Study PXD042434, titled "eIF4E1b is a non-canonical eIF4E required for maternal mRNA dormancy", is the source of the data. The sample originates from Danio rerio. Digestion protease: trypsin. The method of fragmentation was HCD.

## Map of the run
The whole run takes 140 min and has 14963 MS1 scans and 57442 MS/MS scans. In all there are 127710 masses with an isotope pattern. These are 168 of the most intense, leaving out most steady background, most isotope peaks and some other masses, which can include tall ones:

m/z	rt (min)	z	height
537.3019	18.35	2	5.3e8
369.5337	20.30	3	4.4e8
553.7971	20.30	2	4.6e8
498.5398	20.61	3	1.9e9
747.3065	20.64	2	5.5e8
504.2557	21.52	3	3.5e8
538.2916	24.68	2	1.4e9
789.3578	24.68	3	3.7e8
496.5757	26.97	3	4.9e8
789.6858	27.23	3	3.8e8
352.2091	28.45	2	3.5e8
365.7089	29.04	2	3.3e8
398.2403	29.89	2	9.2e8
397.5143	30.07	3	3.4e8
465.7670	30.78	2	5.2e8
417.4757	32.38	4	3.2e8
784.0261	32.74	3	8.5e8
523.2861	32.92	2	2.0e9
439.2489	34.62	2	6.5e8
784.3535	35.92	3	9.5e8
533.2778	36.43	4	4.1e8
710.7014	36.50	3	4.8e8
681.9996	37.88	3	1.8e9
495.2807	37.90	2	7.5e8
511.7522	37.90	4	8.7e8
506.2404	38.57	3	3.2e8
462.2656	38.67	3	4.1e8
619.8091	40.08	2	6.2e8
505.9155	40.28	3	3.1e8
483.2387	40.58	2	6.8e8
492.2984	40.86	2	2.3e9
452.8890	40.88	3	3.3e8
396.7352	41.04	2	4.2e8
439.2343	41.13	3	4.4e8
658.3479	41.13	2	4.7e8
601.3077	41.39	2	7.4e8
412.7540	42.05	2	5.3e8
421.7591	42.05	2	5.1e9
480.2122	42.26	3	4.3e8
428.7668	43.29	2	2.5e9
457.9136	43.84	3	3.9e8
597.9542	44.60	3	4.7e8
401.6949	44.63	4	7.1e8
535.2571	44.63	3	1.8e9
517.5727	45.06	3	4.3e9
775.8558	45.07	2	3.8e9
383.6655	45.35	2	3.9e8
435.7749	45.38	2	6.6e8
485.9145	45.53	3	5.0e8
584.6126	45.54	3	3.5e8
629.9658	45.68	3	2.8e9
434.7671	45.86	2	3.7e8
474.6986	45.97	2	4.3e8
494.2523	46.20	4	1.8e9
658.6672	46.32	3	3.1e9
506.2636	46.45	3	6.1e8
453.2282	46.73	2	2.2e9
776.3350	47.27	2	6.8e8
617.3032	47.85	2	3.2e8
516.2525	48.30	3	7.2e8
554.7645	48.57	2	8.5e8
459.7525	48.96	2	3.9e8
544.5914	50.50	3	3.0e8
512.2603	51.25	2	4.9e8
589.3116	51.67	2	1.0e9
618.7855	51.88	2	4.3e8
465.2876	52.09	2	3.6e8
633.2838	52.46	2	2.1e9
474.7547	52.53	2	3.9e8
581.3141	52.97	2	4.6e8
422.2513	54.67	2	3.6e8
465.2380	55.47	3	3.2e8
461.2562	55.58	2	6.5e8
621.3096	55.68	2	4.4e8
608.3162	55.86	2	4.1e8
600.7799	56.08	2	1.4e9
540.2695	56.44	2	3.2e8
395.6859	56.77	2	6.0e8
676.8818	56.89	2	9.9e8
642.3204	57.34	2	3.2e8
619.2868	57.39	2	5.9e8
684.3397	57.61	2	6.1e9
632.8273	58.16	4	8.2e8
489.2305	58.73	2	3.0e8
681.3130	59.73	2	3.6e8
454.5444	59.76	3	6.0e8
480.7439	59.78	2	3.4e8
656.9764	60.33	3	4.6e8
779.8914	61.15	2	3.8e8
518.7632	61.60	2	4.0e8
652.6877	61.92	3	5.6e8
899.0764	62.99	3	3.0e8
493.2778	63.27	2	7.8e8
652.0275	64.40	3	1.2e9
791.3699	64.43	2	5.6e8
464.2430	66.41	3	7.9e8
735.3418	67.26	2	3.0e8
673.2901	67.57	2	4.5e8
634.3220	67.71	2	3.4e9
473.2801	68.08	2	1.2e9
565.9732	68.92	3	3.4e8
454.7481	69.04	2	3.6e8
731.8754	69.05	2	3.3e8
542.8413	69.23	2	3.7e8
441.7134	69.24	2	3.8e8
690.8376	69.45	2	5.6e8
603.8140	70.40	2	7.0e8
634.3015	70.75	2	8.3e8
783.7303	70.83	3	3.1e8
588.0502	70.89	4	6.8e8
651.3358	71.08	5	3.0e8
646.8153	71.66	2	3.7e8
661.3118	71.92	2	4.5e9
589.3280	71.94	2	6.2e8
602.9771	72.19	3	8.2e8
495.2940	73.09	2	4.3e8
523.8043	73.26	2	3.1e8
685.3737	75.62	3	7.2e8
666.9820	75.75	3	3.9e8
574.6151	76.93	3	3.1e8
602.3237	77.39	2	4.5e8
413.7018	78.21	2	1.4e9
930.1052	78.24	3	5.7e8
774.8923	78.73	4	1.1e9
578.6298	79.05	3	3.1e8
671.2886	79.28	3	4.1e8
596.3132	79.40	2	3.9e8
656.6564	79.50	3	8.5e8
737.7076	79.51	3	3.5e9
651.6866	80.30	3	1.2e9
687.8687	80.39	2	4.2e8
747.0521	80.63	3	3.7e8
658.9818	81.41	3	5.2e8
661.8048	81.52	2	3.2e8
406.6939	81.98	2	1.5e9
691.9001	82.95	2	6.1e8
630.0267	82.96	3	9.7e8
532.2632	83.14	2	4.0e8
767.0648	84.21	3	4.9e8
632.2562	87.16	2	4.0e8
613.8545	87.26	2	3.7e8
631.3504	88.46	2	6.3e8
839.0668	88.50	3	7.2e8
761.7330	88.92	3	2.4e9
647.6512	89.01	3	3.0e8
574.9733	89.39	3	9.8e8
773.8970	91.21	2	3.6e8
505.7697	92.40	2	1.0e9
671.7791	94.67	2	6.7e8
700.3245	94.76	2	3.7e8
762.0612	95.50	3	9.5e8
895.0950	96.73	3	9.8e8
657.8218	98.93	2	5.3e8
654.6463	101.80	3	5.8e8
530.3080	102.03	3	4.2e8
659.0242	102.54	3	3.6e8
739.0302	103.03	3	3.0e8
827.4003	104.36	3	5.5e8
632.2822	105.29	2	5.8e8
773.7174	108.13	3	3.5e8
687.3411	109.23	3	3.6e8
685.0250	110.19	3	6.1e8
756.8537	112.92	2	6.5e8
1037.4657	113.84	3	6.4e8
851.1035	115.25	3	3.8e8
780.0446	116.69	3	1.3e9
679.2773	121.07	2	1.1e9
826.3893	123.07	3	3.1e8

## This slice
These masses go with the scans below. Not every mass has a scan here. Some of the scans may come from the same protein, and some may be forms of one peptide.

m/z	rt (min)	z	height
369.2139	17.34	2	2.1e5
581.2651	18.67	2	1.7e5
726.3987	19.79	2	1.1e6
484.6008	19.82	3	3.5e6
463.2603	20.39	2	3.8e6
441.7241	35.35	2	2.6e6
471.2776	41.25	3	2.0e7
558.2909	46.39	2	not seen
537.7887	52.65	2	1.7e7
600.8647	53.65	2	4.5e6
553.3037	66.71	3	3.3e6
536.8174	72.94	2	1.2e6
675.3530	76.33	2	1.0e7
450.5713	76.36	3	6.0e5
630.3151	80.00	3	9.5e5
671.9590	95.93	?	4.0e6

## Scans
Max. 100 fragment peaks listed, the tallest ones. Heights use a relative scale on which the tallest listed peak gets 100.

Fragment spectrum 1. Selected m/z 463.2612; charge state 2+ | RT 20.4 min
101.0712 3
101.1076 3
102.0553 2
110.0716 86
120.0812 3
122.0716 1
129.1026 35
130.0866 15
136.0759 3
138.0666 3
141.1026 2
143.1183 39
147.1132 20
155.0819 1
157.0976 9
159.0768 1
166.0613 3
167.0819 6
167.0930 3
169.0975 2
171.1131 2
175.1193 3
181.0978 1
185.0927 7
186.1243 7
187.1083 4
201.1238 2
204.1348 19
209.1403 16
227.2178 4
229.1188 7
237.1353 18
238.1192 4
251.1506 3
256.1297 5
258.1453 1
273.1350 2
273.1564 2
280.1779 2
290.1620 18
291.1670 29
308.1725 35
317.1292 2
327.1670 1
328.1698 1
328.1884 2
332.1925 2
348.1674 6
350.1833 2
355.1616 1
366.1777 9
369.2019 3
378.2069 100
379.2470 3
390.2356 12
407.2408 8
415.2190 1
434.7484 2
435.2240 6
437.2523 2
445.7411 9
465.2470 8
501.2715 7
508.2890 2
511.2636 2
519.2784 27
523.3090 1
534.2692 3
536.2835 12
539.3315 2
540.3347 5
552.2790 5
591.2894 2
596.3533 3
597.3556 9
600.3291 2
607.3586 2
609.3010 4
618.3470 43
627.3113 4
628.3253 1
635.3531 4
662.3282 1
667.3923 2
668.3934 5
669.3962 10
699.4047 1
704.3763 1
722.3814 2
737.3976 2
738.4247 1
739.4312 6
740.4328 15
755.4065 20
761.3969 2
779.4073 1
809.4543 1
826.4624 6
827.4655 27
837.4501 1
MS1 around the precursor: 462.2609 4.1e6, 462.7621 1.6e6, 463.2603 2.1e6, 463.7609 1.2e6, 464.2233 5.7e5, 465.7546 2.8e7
Peptide matches: {"GIHVEVSGK": 0.99}
Protein: Electron transfer flavoprotein subunit beta (etfb, Q7ZV76)
Fragment ions: 101.1076 [imm K], 102.0553 [imm E], 110.0716 [imm H], 129.1026 [y1-H2O], 130.0866 [y1-NH3], 143.1183 [a2], 147.1132 [y1], 171.1131 [b2], 186.1243 [y2-H2O], 187.1083 [y2-NH3], 201.1238 [int VE-CO], 204.1348 [y2], 209.1403 [int HV-CO], 229.1188 [int VE], 237.1353 [int HV], 251.1506 [int IH], 273.1564 [y3-H2O], 280.1779 [a3], 290.1620 [b3-H2O], 291.1670 [y3], 308.1725 [b3], 328.1884 [int VEV], 348.1674 [int HVE-H2O], 366.1777 [int HVE], 369.2019 [y7-H2O++], 378.2069 [y7++], 379.2470 [a4], 390.2356 [y4], 407.2408 [b4], 415.2190 [int VEVS], 434.7484 [y8++], 465.2470 [int HVEV], 501.2715 [y5-H2O], 508.2890 [a5], 519.2784 [y5], 536.2835 [b5], 607.3586 [a6], 618.3470 [y6], 635.3531 [b6], 704.3763 [b7-H2O], 722.3814 [b7], 737.3976 [y7-H2O], 755.4065 [y7], 761.3969 [b8-H2O], 779.4073 [b8]

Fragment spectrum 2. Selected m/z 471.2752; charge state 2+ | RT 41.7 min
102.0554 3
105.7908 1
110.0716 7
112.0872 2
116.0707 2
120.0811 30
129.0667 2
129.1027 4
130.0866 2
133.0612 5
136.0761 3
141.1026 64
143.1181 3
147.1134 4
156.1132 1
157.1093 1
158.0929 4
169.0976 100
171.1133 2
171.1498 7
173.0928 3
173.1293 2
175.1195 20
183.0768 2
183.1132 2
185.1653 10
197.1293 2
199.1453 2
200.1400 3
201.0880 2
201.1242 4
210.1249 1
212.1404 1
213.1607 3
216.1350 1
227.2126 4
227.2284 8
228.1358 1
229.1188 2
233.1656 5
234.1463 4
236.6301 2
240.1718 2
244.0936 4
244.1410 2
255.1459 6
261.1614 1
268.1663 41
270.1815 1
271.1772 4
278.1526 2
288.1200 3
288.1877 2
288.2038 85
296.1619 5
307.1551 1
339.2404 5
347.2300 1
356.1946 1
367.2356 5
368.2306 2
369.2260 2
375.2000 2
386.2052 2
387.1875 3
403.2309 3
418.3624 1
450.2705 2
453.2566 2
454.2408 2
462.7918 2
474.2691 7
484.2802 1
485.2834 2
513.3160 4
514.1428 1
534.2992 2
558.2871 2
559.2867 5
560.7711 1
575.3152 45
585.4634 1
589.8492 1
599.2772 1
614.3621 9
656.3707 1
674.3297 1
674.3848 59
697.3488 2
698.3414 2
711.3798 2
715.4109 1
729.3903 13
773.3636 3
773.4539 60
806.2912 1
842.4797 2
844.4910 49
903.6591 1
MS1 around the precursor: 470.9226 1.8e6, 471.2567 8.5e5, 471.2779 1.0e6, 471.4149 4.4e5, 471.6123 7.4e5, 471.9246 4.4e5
Peptide matches: {"PAVVTADLR": 0.99}
Protein: Electron transfer flavoprotein subunit beta (etfb, Q7ZV76)
Fragment ions: 112.0872 [imm R-NH3], 141.1026 [a2], 143.1181 [int AV-CO], 157.1093 [y1-H2O], 158.0929 [y1-NH3], 169.0976 [b2], 171.1133 [int AV], 171.1498 [int VV-CO], 173.0928 [int TA], 173.1293 [int VT-CO], 175.1195 [y1], 183.1132 [int VT-H2O], 199.1453 [int VV], 201.1242 [int VT], 229.1188 [int DL], 240.1718 [a3], 268.1663 [b3], 270.1815 [int AVV], 271.1772 [y2-NH3], 288.1200 [int TAD], 288.2038 [y2], 339.2404 [a4], 367.2356 [b4], 386.2052 [y3-NH3], 387.1875 [int VTAD], 403.2309 [y3], 450.2705 [b5-H2O], 474.2691 [y4], 558.2871 [y5-NH3], 575.3152 [y5], 656.3707 [y6-H2O], 674.3848 [y6], 773.4539 [y7], 844.4910 [y8]

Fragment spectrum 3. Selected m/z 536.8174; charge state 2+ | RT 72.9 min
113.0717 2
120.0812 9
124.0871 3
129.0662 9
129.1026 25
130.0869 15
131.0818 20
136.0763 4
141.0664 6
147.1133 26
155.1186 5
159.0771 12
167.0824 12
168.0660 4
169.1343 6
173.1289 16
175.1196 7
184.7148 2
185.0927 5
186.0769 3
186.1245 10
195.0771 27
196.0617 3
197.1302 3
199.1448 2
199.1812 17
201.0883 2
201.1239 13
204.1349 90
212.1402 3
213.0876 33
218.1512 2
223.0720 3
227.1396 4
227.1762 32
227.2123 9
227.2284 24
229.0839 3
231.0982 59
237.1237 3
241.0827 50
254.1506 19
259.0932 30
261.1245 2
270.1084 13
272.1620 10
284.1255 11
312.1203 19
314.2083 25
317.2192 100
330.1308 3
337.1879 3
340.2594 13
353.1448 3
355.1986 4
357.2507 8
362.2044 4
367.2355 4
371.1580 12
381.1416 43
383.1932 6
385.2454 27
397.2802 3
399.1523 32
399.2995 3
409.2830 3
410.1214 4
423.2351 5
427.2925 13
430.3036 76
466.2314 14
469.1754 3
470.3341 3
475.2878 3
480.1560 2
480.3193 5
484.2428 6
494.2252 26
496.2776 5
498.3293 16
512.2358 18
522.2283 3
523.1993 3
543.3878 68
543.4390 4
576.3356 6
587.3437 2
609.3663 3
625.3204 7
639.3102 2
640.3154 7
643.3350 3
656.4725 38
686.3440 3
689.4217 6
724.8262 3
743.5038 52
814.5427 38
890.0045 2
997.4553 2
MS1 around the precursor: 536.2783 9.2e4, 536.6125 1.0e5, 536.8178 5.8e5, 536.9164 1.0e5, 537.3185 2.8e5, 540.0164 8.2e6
Peptide matches: {"EEASLIILGK": 0.99}
Protein: Electron transfer flavoprotein subunit beta (etfb, Q7ZV76)
Fragment ions: 129.1026 [y1-H2O], 130.0869 [y1-NH3], 131.0818 [int AS-CO], 141.0664 [int AS-H2O], 147.1133 [y1], 159.0771 [int AS], 173.1289 [int SL-CO], 186.1245 [y2-H2O], 199.1812 [int LI-CO], 201.0883 [int EA], 201.1239 [int SL], 204.1349 [y2], 227.1762 [int LI], 231.0982 [a2], 241.0827 [b2-H2O], 254.1506 [int ASL-H2O], 259.0932 [b2], 272.1620 [int ASL], 312.1203 [b3-H2O], 314.2083 [int SLI], 317.2192 [y3], 330.1308 [b3], 340.2594 [int LII], 385.2454 [int ASLI], 397.2802 [int IILG], 399.1523 [b4-H2O], 427.2925 [int SLII], 430.3036 [y4], 512.2358 [b5-H2O], 543.3878 [y5], 625.3204 [b6-H2O], 643.3350 [b6], 656.4725 [y6], 743.5038 [y7], 814.5427 [y8]

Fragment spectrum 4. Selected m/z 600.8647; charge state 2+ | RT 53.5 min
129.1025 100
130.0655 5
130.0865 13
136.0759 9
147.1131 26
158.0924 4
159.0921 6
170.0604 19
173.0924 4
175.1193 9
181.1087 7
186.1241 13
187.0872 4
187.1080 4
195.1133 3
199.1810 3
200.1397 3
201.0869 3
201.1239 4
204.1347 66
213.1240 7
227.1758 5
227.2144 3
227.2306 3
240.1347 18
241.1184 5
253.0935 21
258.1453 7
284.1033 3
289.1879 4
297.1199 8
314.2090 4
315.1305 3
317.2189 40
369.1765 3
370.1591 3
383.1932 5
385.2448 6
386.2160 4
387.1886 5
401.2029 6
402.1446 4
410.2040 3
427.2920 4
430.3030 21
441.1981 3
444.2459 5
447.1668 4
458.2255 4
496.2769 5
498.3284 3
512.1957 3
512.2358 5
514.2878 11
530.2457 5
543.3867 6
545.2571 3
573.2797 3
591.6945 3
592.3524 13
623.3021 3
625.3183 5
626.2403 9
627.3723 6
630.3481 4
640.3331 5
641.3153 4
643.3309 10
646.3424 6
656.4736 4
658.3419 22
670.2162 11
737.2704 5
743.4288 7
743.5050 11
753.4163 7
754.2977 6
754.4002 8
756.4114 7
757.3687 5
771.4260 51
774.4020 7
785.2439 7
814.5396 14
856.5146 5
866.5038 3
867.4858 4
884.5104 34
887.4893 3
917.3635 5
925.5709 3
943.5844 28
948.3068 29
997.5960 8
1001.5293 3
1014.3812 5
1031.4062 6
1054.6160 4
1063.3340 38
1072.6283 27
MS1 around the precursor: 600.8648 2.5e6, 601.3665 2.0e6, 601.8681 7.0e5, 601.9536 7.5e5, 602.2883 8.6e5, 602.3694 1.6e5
Compared with scan 3, the neutral mass is about 128.09 Da heavier. Shared peaks include scan 3's y1, y2, y3, y4, y5, y6, y7 and y8. Shifted by that mass: scan 3's b2 to 387.1886 (b3 here), b3 to 458.2255 (b4 here), b6 to 771.4260 (b7 here).
Peptide matches: {"KEEASLIILGK": 0.99}
Protein: Electron transfer flavoprotein subunit beta (etfb, Q7ZV76)
Fragment ions: 129.1025 [y1-H2O], 130.0865 [y1-NH3], 147.1131 [y1], 173.0924 [int EA-CO], 186.1241 [y2-H2O], 187.1080 [y2-NH3], 199.1810 [int LI-CO], 201.0869 [int EA], 201.1239 [int SL], 204.1347 [y2], 227.1758 [int LI], 240.1347 [b2-H2O], 241.1184 [b2-NH3], 258.1453 [b2], 314.2090 [int SLI], 317.2189 [y3], 369.1765 [b3-H2O], 370.1591 [b3-NH3], 385.2448 [int ASLI], 386.2160 [b7++], 387.1886 [b3], 401.2029 [int EASL], 427.2920 [int SLII], 430.3030 [y4], 441.1981 [b4-NH3], 458.2255 [b4], 543.3867 [y5], 545.2571 [b5], 592.3524 [precursor-NH3++], 630.3481 [a6], 640.3331 [b6-H2O], 641.3153 [b6-NH3], 656.4736 [y6], 658.3419 [b6], 743.4288 [a7], 743.5050 [y7], 753.4163 [b7-H2O], 754.4002 [b7-NH3], 771.4260 [b7], 814.5396 [y8], 856.5146 [a8], 866.5038 [b8-H2O], 867.4858 [b8-NH3], 884.5104 [b8], 925.5709 [y9-H2O], 943.5844 [y9], 997.5960 [b9], 1054.6160 [b10], 1072.6283 [y10]

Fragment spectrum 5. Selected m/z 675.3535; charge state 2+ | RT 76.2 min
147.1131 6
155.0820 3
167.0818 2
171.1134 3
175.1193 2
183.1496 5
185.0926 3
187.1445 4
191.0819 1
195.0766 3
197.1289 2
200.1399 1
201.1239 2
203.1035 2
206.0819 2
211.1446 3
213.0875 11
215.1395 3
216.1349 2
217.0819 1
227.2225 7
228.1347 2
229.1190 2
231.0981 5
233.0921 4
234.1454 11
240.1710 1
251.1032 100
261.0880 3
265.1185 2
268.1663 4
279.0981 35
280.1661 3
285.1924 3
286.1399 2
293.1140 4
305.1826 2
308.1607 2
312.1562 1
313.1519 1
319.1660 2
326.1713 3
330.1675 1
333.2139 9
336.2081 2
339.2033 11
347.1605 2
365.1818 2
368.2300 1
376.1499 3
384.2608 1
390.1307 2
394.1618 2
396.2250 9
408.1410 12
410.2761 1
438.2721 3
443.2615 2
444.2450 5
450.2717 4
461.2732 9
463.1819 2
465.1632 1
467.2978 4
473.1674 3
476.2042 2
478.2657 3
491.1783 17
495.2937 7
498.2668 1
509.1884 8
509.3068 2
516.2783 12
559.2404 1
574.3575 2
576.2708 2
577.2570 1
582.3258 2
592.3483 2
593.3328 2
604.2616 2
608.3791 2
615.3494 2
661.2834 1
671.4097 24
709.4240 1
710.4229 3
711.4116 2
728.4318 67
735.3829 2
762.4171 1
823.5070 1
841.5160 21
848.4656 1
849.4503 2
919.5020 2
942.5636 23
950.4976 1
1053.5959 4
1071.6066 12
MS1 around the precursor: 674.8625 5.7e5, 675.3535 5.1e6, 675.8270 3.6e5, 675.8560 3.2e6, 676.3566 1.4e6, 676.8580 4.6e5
Peptide matches: {"DYETLGPLQVSK": 0.99}
Protein: Electron transfer flavoprotein subunit beta (etfb, Q7ZV76)
Fragment ions: 147.1131 [y1], 155.0820 [int GP], 171.1134 [int LG], 183.1496 [int PL-CO], 187.1445 [int TL-CO], 197.1289 [int TL-H2O], 200.1399 [int QV-CO], 203.1035 [int ET-CO], 211.1446 [int PL], 213.0875 [int ET-H2O], 215.1395 [int TL], 216.1349 [y2-H2O], 228.1347 [int QV], 231.0981 [int ET], 234.1454 [y2], 251.1032 [a2], 261.0880 [b2-H2O], 265.1185 [int YE-CO], 268.1663 [int LGP], 279.0981 [b2], 293.1140 [int YE], 333.2139 [y3], 336.2081 [y6++], 339.2033 [int PLQ], 376.1499 [int YET-H2O], 390.1307 [b3-H2O], 394.1618 [int YET], 396.2250 [int GPLQ], 408.1410 [b3], 438.2721 [int PLQV], 443.2615 [y4-H2O], 444.2450 [y4-NH3], 461.2732 [y4], 491.1783 [b4-H2O], 509.1884 [b4], 574.3575 [y5], 604.2616 [b5-H2O], 661.2834 [b6-H2O], 671.4097 [y6], 710.4229 [y7-H2O], 711.4116 [y7-NH3], 728.4318 [y7], 823.5070 [y8-H2O], 841.5160 [y8], 942.5636 [y9], 1053.5959 [y10-H2O], 1071.6066 [y10]

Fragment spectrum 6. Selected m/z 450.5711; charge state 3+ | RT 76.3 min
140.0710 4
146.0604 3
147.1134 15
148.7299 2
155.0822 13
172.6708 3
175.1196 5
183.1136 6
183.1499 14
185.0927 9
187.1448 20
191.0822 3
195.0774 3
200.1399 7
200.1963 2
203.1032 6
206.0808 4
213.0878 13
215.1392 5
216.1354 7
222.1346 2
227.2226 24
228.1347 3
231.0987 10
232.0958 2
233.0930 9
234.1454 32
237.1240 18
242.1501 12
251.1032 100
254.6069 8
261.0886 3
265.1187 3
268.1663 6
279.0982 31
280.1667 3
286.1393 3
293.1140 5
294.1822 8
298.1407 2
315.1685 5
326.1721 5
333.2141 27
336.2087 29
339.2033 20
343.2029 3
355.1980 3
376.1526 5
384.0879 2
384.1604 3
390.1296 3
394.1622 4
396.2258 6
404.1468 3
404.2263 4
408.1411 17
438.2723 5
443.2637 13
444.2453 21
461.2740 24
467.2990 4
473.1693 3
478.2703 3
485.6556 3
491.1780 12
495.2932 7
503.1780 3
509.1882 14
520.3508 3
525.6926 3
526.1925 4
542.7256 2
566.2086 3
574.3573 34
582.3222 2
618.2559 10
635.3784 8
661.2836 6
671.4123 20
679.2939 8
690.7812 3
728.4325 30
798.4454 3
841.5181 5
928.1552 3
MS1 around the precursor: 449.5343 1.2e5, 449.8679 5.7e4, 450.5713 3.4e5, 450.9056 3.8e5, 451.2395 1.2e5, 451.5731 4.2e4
The same neutral mass as scan 5, at another charge and at about the same time. The peaks in common include scan 5's y2, y3, y4, y5, y6, y6++, y7 and y8.
Peptide matches: {"DYETLGPLQVSK": 0.99}
Protein: Electron transfer flavoprotein subunit beta (etfb, Q7ZV76)
Fragment ions: 147.1134 [y1], 155.0822 [int GP], 187.1448 [int TL-CO], 200.1399 [int QV-CO], 203.1032 [int ET-CO], 213.0878 [int ET-H2O], 215.1392 [int TL], 216.1354 [y2-H2O], 222.1346 [y4-H2O++], 228.1347 [int QV], 231.0987 [int ET], 234.1454 [y2], 242.1501 [int LQ], 251.1032 [a2], 261.0886 [b2-H2O], 265.1187 [int YE-CO], 268.1663 [int LGP], 279.0982 [b2], 293.1140 [int YE], 315.1685 [int QVS], 333.2141 [y3], 336.2087 [y6++], 339.2033 [int PLQ], 376.1526 [int YET-H2O], 390.1296 [b3-H2O], 394.1622 [int YET], 396.2258 [int GPLQ], 408.1411 [b3], 438.2723 [int PLQV], 443.2637 [y4-H2O], 444.2453 [y4-NH3], 461.2740 [y4], 491.1780 [b4-H2O], 509.1882 [b4], 574.3573 [y5], 661.2836 [b6-H2O], 671.4123 [y6], 679.2939 [b6], 728.4325 [y7], 841.5181 [y8]

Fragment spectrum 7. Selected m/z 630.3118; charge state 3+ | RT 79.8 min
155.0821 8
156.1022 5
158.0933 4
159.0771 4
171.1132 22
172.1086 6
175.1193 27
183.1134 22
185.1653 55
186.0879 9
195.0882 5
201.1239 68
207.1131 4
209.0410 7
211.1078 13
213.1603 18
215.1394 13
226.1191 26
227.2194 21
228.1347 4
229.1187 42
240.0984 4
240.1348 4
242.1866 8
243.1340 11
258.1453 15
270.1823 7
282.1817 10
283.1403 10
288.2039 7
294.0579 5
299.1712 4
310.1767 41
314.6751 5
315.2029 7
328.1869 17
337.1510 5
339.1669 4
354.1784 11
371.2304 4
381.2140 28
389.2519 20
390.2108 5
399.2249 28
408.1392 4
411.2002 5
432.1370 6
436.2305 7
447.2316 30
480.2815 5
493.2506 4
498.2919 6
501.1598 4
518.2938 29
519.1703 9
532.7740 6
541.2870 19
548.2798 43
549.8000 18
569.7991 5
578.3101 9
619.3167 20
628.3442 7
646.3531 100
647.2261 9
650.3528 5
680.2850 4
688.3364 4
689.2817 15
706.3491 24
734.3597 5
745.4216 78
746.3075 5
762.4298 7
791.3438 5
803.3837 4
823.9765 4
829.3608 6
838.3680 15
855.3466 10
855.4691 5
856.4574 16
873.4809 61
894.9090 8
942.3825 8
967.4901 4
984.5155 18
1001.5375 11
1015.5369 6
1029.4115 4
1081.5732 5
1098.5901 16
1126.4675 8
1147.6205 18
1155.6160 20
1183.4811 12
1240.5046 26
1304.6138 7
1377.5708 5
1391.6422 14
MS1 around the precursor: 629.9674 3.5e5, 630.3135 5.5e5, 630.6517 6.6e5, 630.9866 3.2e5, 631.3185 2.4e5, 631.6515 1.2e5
Peptide matches: {"EVVAVSC[+45.9877]GPQQVQETIR": 0.90}
Protein: Electron transfer flavoprotein subunit beta (etfb, Q7ZV76)
Fragment ions: 155.0821 [int GP], 158.0933 [y1-NH3], 171.1132 [int VA], 175.1193 [y1], 201.1239 [a2], 211.1078 [b2-H2O], 215.1394 [int TI], 226.1191 [int PQ], 228.1347 [int QV], 229.1187 [b2], 240.1348 [int AVS-H2O], 258.1453 [int AVS], 270.1823 [int VVA], 283.1403 [int GPQ], 288.2039 [y2], 294.0579 [int SC[+45.9877]G], 310.1767 [b3-H2O], 314.6751 [y5-H2O++], 328.1869 [b3], 354.1784 [int PQQ], 371.2304 [a4], 381.2140 [b4-H2O], 389.2519 [y3], 399.2249 [b4], 411.2002 [int GPQQ], 432.1370 [int C[+45.9877]GPQ], 480.2815 [b5-H2O], 498.2919 [b5], 518.2938 [y4], 541.2870 [y9-NH3++], 549.8000 [y9++], 569.7991 [y10-NH3++], 578.3101 [y10++], 628.3442 [y5-H2O], 646.3531 [y5], 745.4216 [y6], 791.3438 [b8], 855.4691 [y7-H2O], 856.4574 [y7-NH3], 873.4809 [y7], 984.5155 [y8-NH3], 1001.5375 [y8], 1081.5732 [y9-NH3], 1098.5901 [y9], 1155.6160 [y10], 1304.6138 [y11], 1391.6422 [y12]

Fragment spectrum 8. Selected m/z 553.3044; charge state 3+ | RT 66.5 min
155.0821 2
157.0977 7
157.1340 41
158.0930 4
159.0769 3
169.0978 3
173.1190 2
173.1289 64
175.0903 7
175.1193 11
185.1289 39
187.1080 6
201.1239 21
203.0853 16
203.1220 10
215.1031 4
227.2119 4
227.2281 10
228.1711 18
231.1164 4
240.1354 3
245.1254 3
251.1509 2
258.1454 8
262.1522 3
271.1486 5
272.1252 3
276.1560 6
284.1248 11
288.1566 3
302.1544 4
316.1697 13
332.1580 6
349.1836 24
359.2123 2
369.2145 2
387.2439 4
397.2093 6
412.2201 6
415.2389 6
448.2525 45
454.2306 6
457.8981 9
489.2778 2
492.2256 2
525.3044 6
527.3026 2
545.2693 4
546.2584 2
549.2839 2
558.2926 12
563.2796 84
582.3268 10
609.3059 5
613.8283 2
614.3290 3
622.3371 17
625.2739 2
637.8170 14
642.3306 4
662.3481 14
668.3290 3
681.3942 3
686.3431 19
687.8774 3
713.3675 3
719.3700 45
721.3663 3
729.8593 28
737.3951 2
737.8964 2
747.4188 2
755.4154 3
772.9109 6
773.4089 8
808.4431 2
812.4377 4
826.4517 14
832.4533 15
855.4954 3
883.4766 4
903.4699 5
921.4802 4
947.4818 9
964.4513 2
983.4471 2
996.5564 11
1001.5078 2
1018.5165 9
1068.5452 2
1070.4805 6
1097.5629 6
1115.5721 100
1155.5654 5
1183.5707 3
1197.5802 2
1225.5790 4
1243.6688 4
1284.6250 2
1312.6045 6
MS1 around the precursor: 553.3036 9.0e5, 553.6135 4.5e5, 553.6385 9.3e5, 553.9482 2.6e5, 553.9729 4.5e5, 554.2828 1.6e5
Peptide matches: {"IAMVKPADLGVDVSSR": 0.99}
Protein: Electron transfer flavoprotein subunit beta (etfb, Q7ZV76)
Fragment ions: 157.0977 [int GV], 157.1340 [a2], 158.0930 [y1-NH3], 169.0978 [int PA], 175.0903 [int AM-CO], 175.1193 [y1], 185.1289 [b2], 187.1080 [int VS], 203.0853 [int AM], 203.1220 [int MV-CO], 215.1031 [int VD], 228.1711 [int VK], 231.1164 [int MV], 245.1254 [y2-NH3], 262.1522 [y2], 272.1252 [int GVD], 284.1248 [int PAD], 302.1544 [int AMV], 316.1697 [b3], 332.1580 [y3-NH3], 349.1836 [y3], 359.2123 [int MVK], 387.2439 [a4], 397.2093 [int PADL], 412.2201 [int KPAD], 415.2389 [b4], 448.2525 [y4], 454.2306 [int PADLG], 545.2693 [y5-H2O], 546.2584 [y5-NH3], 549.2839 [y11-H2O++], 558.2926 [y11++], 563.2796 [y5], 613.8283 [y12-NH3++], 614.3290 [y12-NH3++ iso1], 622.3371 [y12++], 662.3481 [y6], 719.3700 [y7], 737.3951 [y14++], 737.8964 [y14++ iso1], 772.9109 [y15++], 773.4089 [y15++ iso1], 808.4431 [b8-H2O], 826.4517 [b8], 832.4533 [y8], 947.4818 [y9], 996.5564 [b10], 1018.5165 [y10], 1097.5629 [y11-H2O], 1115.5721 [y11], 1243.6688 [y12]

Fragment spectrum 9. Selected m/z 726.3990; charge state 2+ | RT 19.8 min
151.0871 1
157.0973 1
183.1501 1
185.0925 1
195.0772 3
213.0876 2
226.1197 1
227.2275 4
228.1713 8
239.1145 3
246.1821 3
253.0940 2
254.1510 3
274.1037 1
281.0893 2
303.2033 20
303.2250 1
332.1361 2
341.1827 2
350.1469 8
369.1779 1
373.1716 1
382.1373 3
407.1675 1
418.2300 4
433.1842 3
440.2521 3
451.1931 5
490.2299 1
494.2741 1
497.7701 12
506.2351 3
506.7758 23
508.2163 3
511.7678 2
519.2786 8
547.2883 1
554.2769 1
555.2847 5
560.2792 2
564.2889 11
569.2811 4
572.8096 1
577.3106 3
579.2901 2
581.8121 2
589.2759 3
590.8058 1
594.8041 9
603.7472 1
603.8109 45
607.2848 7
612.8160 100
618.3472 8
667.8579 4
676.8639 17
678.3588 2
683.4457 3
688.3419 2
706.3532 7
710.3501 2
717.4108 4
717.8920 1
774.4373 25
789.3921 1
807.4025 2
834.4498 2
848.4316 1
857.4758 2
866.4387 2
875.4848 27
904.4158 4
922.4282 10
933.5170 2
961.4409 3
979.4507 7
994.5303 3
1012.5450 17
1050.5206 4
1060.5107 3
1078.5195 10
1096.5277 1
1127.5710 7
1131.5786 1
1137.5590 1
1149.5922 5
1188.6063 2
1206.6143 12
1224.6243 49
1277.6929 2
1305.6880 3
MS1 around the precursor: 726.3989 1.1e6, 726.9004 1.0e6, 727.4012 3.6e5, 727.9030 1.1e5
Peptide matches: {"VKPDHTGVVTDGVK": 0.99}
Protein: Electron transfer flavoprotein subunit beta (etfb, Q7ZV76)
Fragment ions: 157.0973 [int GV], 185.0925 [int PD-CO], 213.0876 [int PD], 228.1713 [b2], 239.1145 [int HT], 246.1821 [y2], 253.0940 [int DH], 274.1037 [int TDG], 303.2033 [y3], 341.1827 [int KPD], 350.1469 [int PDH], 373.1716 [int VTDG], 418.2300 [y4], 440.2521 [b4], 451.1931 [int PDHT], 497.7701 [y10-H2O++], 506.7758 [y10++], 508.2163 [int PDHTG], 519.2786 [y5], 555.2847 [y11-H2O++], 560.2792 [b5-NH3], 564.2889 [y11++], 577.3106 [b5], 594.8041 [b12-H2O++], 603.8109 [b12++], 607.2848 [int PDHTGV], 612.8160 [y12++], 618.3472 [y6], 667.8579 [y13-H2O++], 676.8639 [y13++], 678.3588 [b6], 717.4108 [y7], 774.4373 [y8], 834.4498 [b8], 857.4758 [y9-H2O], 875.4848 [y9], 933.5170 [b9], 994.5303 [y10-H2O], 1012.5450 [y10], 1127.5710 [y11], 1131.5786 [b11-H2O], 1149.5922 [b11], 1188.6063 [b12-H2O], 1206.6143 [b12], 1224.6243 [y12], 1277.6929 [a13], 1305.6880 [b13]

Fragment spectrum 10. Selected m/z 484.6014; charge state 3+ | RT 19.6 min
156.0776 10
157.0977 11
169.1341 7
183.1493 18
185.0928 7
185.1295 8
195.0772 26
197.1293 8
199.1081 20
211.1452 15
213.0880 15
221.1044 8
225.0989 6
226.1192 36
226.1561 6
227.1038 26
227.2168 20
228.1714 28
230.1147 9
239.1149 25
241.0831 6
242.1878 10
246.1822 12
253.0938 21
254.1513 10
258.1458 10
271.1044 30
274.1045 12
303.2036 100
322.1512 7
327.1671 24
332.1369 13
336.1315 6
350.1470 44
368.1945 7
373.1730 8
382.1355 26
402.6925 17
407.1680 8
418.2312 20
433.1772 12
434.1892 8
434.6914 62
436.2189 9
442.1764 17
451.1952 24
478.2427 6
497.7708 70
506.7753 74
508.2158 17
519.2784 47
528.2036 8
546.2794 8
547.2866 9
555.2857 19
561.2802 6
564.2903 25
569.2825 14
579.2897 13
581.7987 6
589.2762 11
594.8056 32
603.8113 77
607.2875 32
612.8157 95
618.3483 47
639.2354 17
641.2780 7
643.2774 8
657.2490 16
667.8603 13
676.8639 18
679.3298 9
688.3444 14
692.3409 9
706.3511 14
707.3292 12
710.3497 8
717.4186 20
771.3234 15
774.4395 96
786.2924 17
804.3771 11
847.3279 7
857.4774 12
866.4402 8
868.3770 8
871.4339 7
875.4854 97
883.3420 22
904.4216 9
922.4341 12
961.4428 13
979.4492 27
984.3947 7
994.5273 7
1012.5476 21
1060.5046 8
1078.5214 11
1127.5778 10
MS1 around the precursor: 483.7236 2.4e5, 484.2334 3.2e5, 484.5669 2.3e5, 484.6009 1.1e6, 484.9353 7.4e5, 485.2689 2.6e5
The same neutral mass as scan 9, at another charge and at about the same time. Recurring here: scan 9's y8, y9, y10, y10++, y11, y11++, y12++ and y13++.
Peptide matches: {"VKPDHTGVVTDGVK": 0.99}
Protein: Electron transfer flavoprotein subunit beta (etfb, Q7ZV76)
Fragment ions: 157.0977 [int GV], 185.0928 [int PD-CO], 211.1452 [b2-NH3], 213.0880 [int PD], 221.1044 [int HT-H2O], 225.0989 [int DH-CO], 226.1561 [int KP], 228.1714 [b2], 239.1149 [int HT], 246.1822 [y2], 253.0938 [int DH], 258.1458 [int TGV], 274.1045 [int TDG], 303.2036 [y3], 350.1470 [int PDH], 368.1945 [b7++], 373.1730 [int VTDG], 418.2312 [y4], 451.1952 [int PDHT], 478.2427 [int KPDH], 497.7708 [y10-H2O++], 506.7753 [y10++], 508.2158 [int PDHTG], 519.2784 [y5], 555.2857 [y11-H2O++], 564.2903 [y11++], 594.8056 [b12-H2O++], 603.8113 [b12++], 607.2875 [int PDHTGV], 612.8157 [y12++], 618.3483 [y6], 667.8603 [y13-H2O++], 676.8639 [y13++], 717.4186 [y7], 774.4395 [y8], 857.4774 [y9-H2O], 875.4854 [y9], 994.5273 [y10-H2O], 1012.5476 [y10], 1127.5778 [y11]

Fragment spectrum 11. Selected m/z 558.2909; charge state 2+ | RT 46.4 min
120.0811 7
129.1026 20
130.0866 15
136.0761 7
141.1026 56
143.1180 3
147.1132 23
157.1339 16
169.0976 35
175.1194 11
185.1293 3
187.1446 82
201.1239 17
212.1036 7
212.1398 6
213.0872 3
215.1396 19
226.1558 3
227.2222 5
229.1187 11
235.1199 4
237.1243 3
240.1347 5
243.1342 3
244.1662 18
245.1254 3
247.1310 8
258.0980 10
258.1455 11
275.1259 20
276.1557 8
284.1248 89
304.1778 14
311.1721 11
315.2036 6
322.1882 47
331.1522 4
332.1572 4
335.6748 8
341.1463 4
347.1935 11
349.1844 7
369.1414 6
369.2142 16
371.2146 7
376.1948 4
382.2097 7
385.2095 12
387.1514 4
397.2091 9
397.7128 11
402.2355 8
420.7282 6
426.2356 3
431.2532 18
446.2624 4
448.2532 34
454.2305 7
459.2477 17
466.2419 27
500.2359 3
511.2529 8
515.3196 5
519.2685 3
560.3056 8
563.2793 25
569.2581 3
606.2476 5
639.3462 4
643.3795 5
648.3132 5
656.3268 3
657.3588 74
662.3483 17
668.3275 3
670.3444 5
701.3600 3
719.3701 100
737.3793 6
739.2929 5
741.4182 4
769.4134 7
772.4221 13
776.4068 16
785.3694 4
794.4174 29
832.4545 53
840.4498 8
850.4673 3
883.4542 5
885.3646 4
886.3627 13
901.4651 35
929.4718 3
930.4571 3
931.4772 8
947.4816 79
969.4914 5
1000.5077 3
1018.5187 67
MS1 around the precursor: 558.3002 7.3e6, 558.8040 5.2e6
Compared with scan 8, the neutral mass is about 542.32 Da lighter. Shared peaks include that scan's y3, y4, y5, y6, y7, y8, y9 and y10. Shifted by that mass: scan 8's b8 to 284.1248 (b3 here), b10 to 454.2305 (b5 here).
Peptide matches: {"PADLGVDVSSR": 0.99}
Protein: Electron transfer flavoprotein subunit beta (etfb, Q7ZV76)
Fragment ions: 141.1026 [a2], 169.0976 [b2], 175.1194 [y1], 201.1239 [int DL-CO], 229.1187 [int DL], 245.1254 [y2-NH3], 284.1248 [b3], 332.1572 [y3-NH3], 349.1844 [y3], 369.2142 [a4], 385.2095 [int DLGV], 397.2091 [b4], 426.2356 [a5], 448.2532 [y4], 454.2305 [b5], 563.2793 [y5], 662.3483 [y6], 668.3275 [b7], 701.3600 [y7-H2O], 719.3701 [y7], 832.4545 [y8], 929.4718 [y9-H2O], 930.4571 [y9-NH3], 947.4816 [y9], 1000.5077 [y10-H2O], 1018.5187 [y10]

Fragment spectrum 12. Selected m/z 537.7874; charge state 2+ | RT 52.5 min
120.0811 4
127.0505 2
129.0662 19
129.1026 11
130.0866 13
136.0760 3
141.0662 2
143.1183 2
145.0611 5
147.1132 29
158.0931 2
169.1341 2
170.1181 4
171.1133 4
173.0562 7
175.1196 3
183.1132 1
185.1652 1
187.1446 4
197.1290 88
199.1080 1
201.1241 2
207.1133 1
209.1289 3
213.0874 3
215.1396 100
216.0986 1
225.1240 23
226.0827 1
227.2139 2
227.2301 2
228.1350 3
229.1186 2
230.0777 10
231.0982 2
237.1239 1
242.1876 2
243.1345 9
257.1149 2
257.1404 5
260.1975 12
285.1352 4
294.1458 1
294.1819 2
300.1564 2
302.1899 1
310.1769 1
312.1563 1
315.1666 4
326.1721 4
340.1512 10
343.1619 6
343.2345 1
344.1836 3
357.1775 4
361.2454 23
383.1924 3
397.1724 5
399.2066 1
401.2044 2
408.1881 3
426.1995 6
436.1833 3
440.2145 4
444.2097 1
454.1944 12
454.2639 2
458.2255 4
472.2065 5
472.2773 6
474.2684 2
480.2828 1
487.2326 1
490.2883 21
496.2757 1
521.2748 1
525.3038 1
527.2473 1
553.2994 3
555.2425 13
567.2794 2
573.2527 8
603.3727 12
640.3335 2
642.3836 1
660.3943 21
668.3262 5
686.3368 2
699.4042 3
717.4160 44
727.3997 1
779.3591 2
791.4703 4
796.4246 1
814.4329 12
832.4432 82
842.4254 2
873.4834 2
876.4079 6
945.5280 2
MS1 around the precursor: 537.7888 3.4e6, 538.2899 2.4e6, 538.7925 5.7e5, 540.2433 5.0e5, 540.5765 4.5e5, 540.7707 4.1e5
Peptide matches: {"EIDGGLETIK": 0.99}
Protein: Electron transfer flavoprotein subunit beta (etfb, Q7ZV76)
Fragment ions: 129.1026 [y1-H2O], 130.0866 [y1-NH3], 143.1183 [int GL-CO], 145.0611 [int DG-CO], 147.1132 [y1], 171.1133 [int GL], 173.0562 [int DG], 201.1241 [int ID-CO], 213.0874 [int ET-H2O], 215.1396 [a2], 225.1240 [b2-H2O], 228.1350 [int GGL], 229.1186 [int ID], 230.0777 [int DGG], 231.0982 [int ET], 242.1876 [y2-H2O], 243.1345 [b2], 260.1975 [y2], 300.1564 [int GLE], 302.1899 [y5++], 326.1721 [int LET-H2O], 340.1512 [b3-H2O], 343.1619 [int IDGG], 343.2345 [y3-H2O], 344.1836 [int LET], 357.1775 [int GGLE], 361.2454 [y3], 397.1724 [b4-H2O], 401.2044 [int GLET], 444.2097 [a5], 454.1944 [b5-H2O], 472.2065 [b5], 472.2773 [y4-H2O], 490.2883 [y4], 567.2794 [b6-H2O], 603.3727 [y5], 642.3836 [y6-H2O], 660.3943 [y6], 699.4042 [y7-H2O], 717.4160 [y7], 814.4329 [y8-H2O], 832.4432 [y8], 945.5280 [y9]

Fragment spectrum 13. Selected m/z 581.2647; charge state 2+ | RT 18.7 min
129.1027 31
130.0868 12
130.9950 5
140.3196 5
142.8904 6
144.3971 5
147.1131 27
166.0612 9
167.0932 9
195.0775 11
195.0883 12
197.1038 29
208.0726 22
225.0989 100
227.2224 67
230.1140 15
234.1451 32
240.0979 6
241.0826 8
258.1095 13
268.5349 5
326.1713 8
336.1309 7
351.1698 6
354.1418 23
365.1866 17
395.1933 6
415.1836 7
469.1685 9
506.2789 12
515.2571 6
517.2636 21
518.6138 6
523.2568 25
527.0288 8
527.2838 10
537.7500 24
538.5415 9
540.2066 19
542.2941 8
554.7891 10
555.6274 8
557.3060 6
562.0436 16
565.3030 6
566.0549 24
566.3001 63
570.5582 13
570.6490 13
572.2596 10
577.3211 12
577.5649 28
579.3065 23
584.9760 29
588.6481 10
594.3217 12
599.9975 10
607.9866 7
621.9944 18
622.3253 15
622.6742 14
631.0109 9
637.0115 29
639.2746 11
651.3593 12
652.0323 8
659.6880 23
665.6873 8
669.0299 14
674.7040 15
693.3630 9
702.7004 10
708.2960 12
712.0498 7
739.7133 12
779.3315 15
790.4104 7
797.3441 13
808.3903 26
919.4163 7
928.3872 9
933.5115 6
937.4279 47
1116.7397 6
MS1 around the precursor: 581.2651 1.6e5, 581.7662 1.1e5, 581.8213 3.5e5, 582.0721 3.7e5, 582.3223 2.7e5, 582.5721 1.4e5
Peptide matches: {"SHEDAVSAMSK": 0.99}
Protein: Heterogeneous nuclear ribonucleoprotein H3 isoform X1 (hnrnph3, A0AC58H244)
Fragment ions: 129.1027 [y1-H2O], 130.0868 [y1-NH3], 147.1131 [y1], 197.1038 [a2], 225.0989 [b2], 234.1451 [y2], 336.1309 [b3-H2O], 354.1418 [b3], 365.1866 [y3], 415.1836 [int EDAV], 469.1685 [b4], 523.2568 [y5], 537.7500 [y10++], 540.2066 [b5], 572.2596 [precursor-H2O++], 622.3253 [y6], 639.2746 [b6], 693.3630 [y7], 708.2960 [b7-H2O], 779.3315 [b8-H2O], 797.3441 [b8], 808.3903 [y8], 919.4163 [y9-H2O], 928.3872 [b9], 937.4279 [y9]

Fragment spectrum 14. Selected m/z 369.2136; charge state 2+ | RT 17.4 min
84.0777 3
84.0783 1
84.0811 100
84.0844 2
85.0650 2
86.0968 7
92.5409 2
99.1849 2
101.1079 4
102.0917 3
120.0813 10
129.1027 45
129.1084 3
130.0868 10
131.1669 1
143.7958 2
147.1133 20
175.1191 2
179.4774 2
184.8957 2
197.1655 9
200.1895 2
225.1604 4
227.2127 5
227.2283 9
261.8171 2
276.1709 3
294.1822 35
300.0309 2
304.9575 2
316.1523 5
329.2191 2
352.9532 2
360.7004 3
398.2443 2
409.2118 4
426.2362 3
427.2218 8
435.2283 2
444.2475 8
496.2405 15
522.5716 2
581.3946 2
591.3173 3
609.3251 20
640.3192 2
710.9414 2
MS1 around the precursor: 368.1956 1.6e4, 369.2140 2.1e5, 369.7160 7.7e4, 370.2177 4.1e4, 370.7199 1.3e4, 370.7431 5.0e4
Peptide matches: not identified

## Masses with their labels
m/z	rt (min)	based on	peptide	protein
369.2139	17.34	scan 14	unlabelled	-
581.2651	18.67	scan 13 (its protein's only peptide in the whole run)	SHEDAVSAMSK	hnrnph3 (rests on one peptide)
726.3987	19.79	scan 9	VKPDHTGVVTDGVK	etfb
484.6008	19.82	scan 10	VKPDHTGVVTDGVK	etfb
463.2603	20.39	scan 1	GIHVEVSGK	etfb
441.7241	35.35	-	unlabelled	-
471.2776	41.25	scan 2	PAVVTADLR	etfb
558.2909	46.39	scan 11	PADLGVDVSSR	etfb
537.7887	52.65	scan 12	EIDGGLETIK	etfb
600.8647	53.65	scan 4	KEEASLIILGK	etfb
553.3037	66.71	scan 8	IAMVKPADLGVDVSSR	etfb
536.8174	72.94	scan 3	EEASLIILGK	etfb
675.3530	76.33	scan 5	DYETLGPLQVSK	etfb
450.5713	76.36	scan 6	DYETLGPLQVSK	etfb
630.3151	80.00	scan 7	EVVAVSC[+45.9877]GPQQVQETIR	etfb
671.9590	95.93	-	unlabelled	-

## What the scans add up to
- Scans 1, 2, 3, 4, 5, 6, 7, 8, 9, 10, 11 and 12: 10 peptides of Electron transfer flavoprotein subunit beta (etfb, Q7ZV76). These scans cover residues 21-34, 59-75, 85-105, 113-123, 164-173, 177-185 and 205-220 of its 254 residues.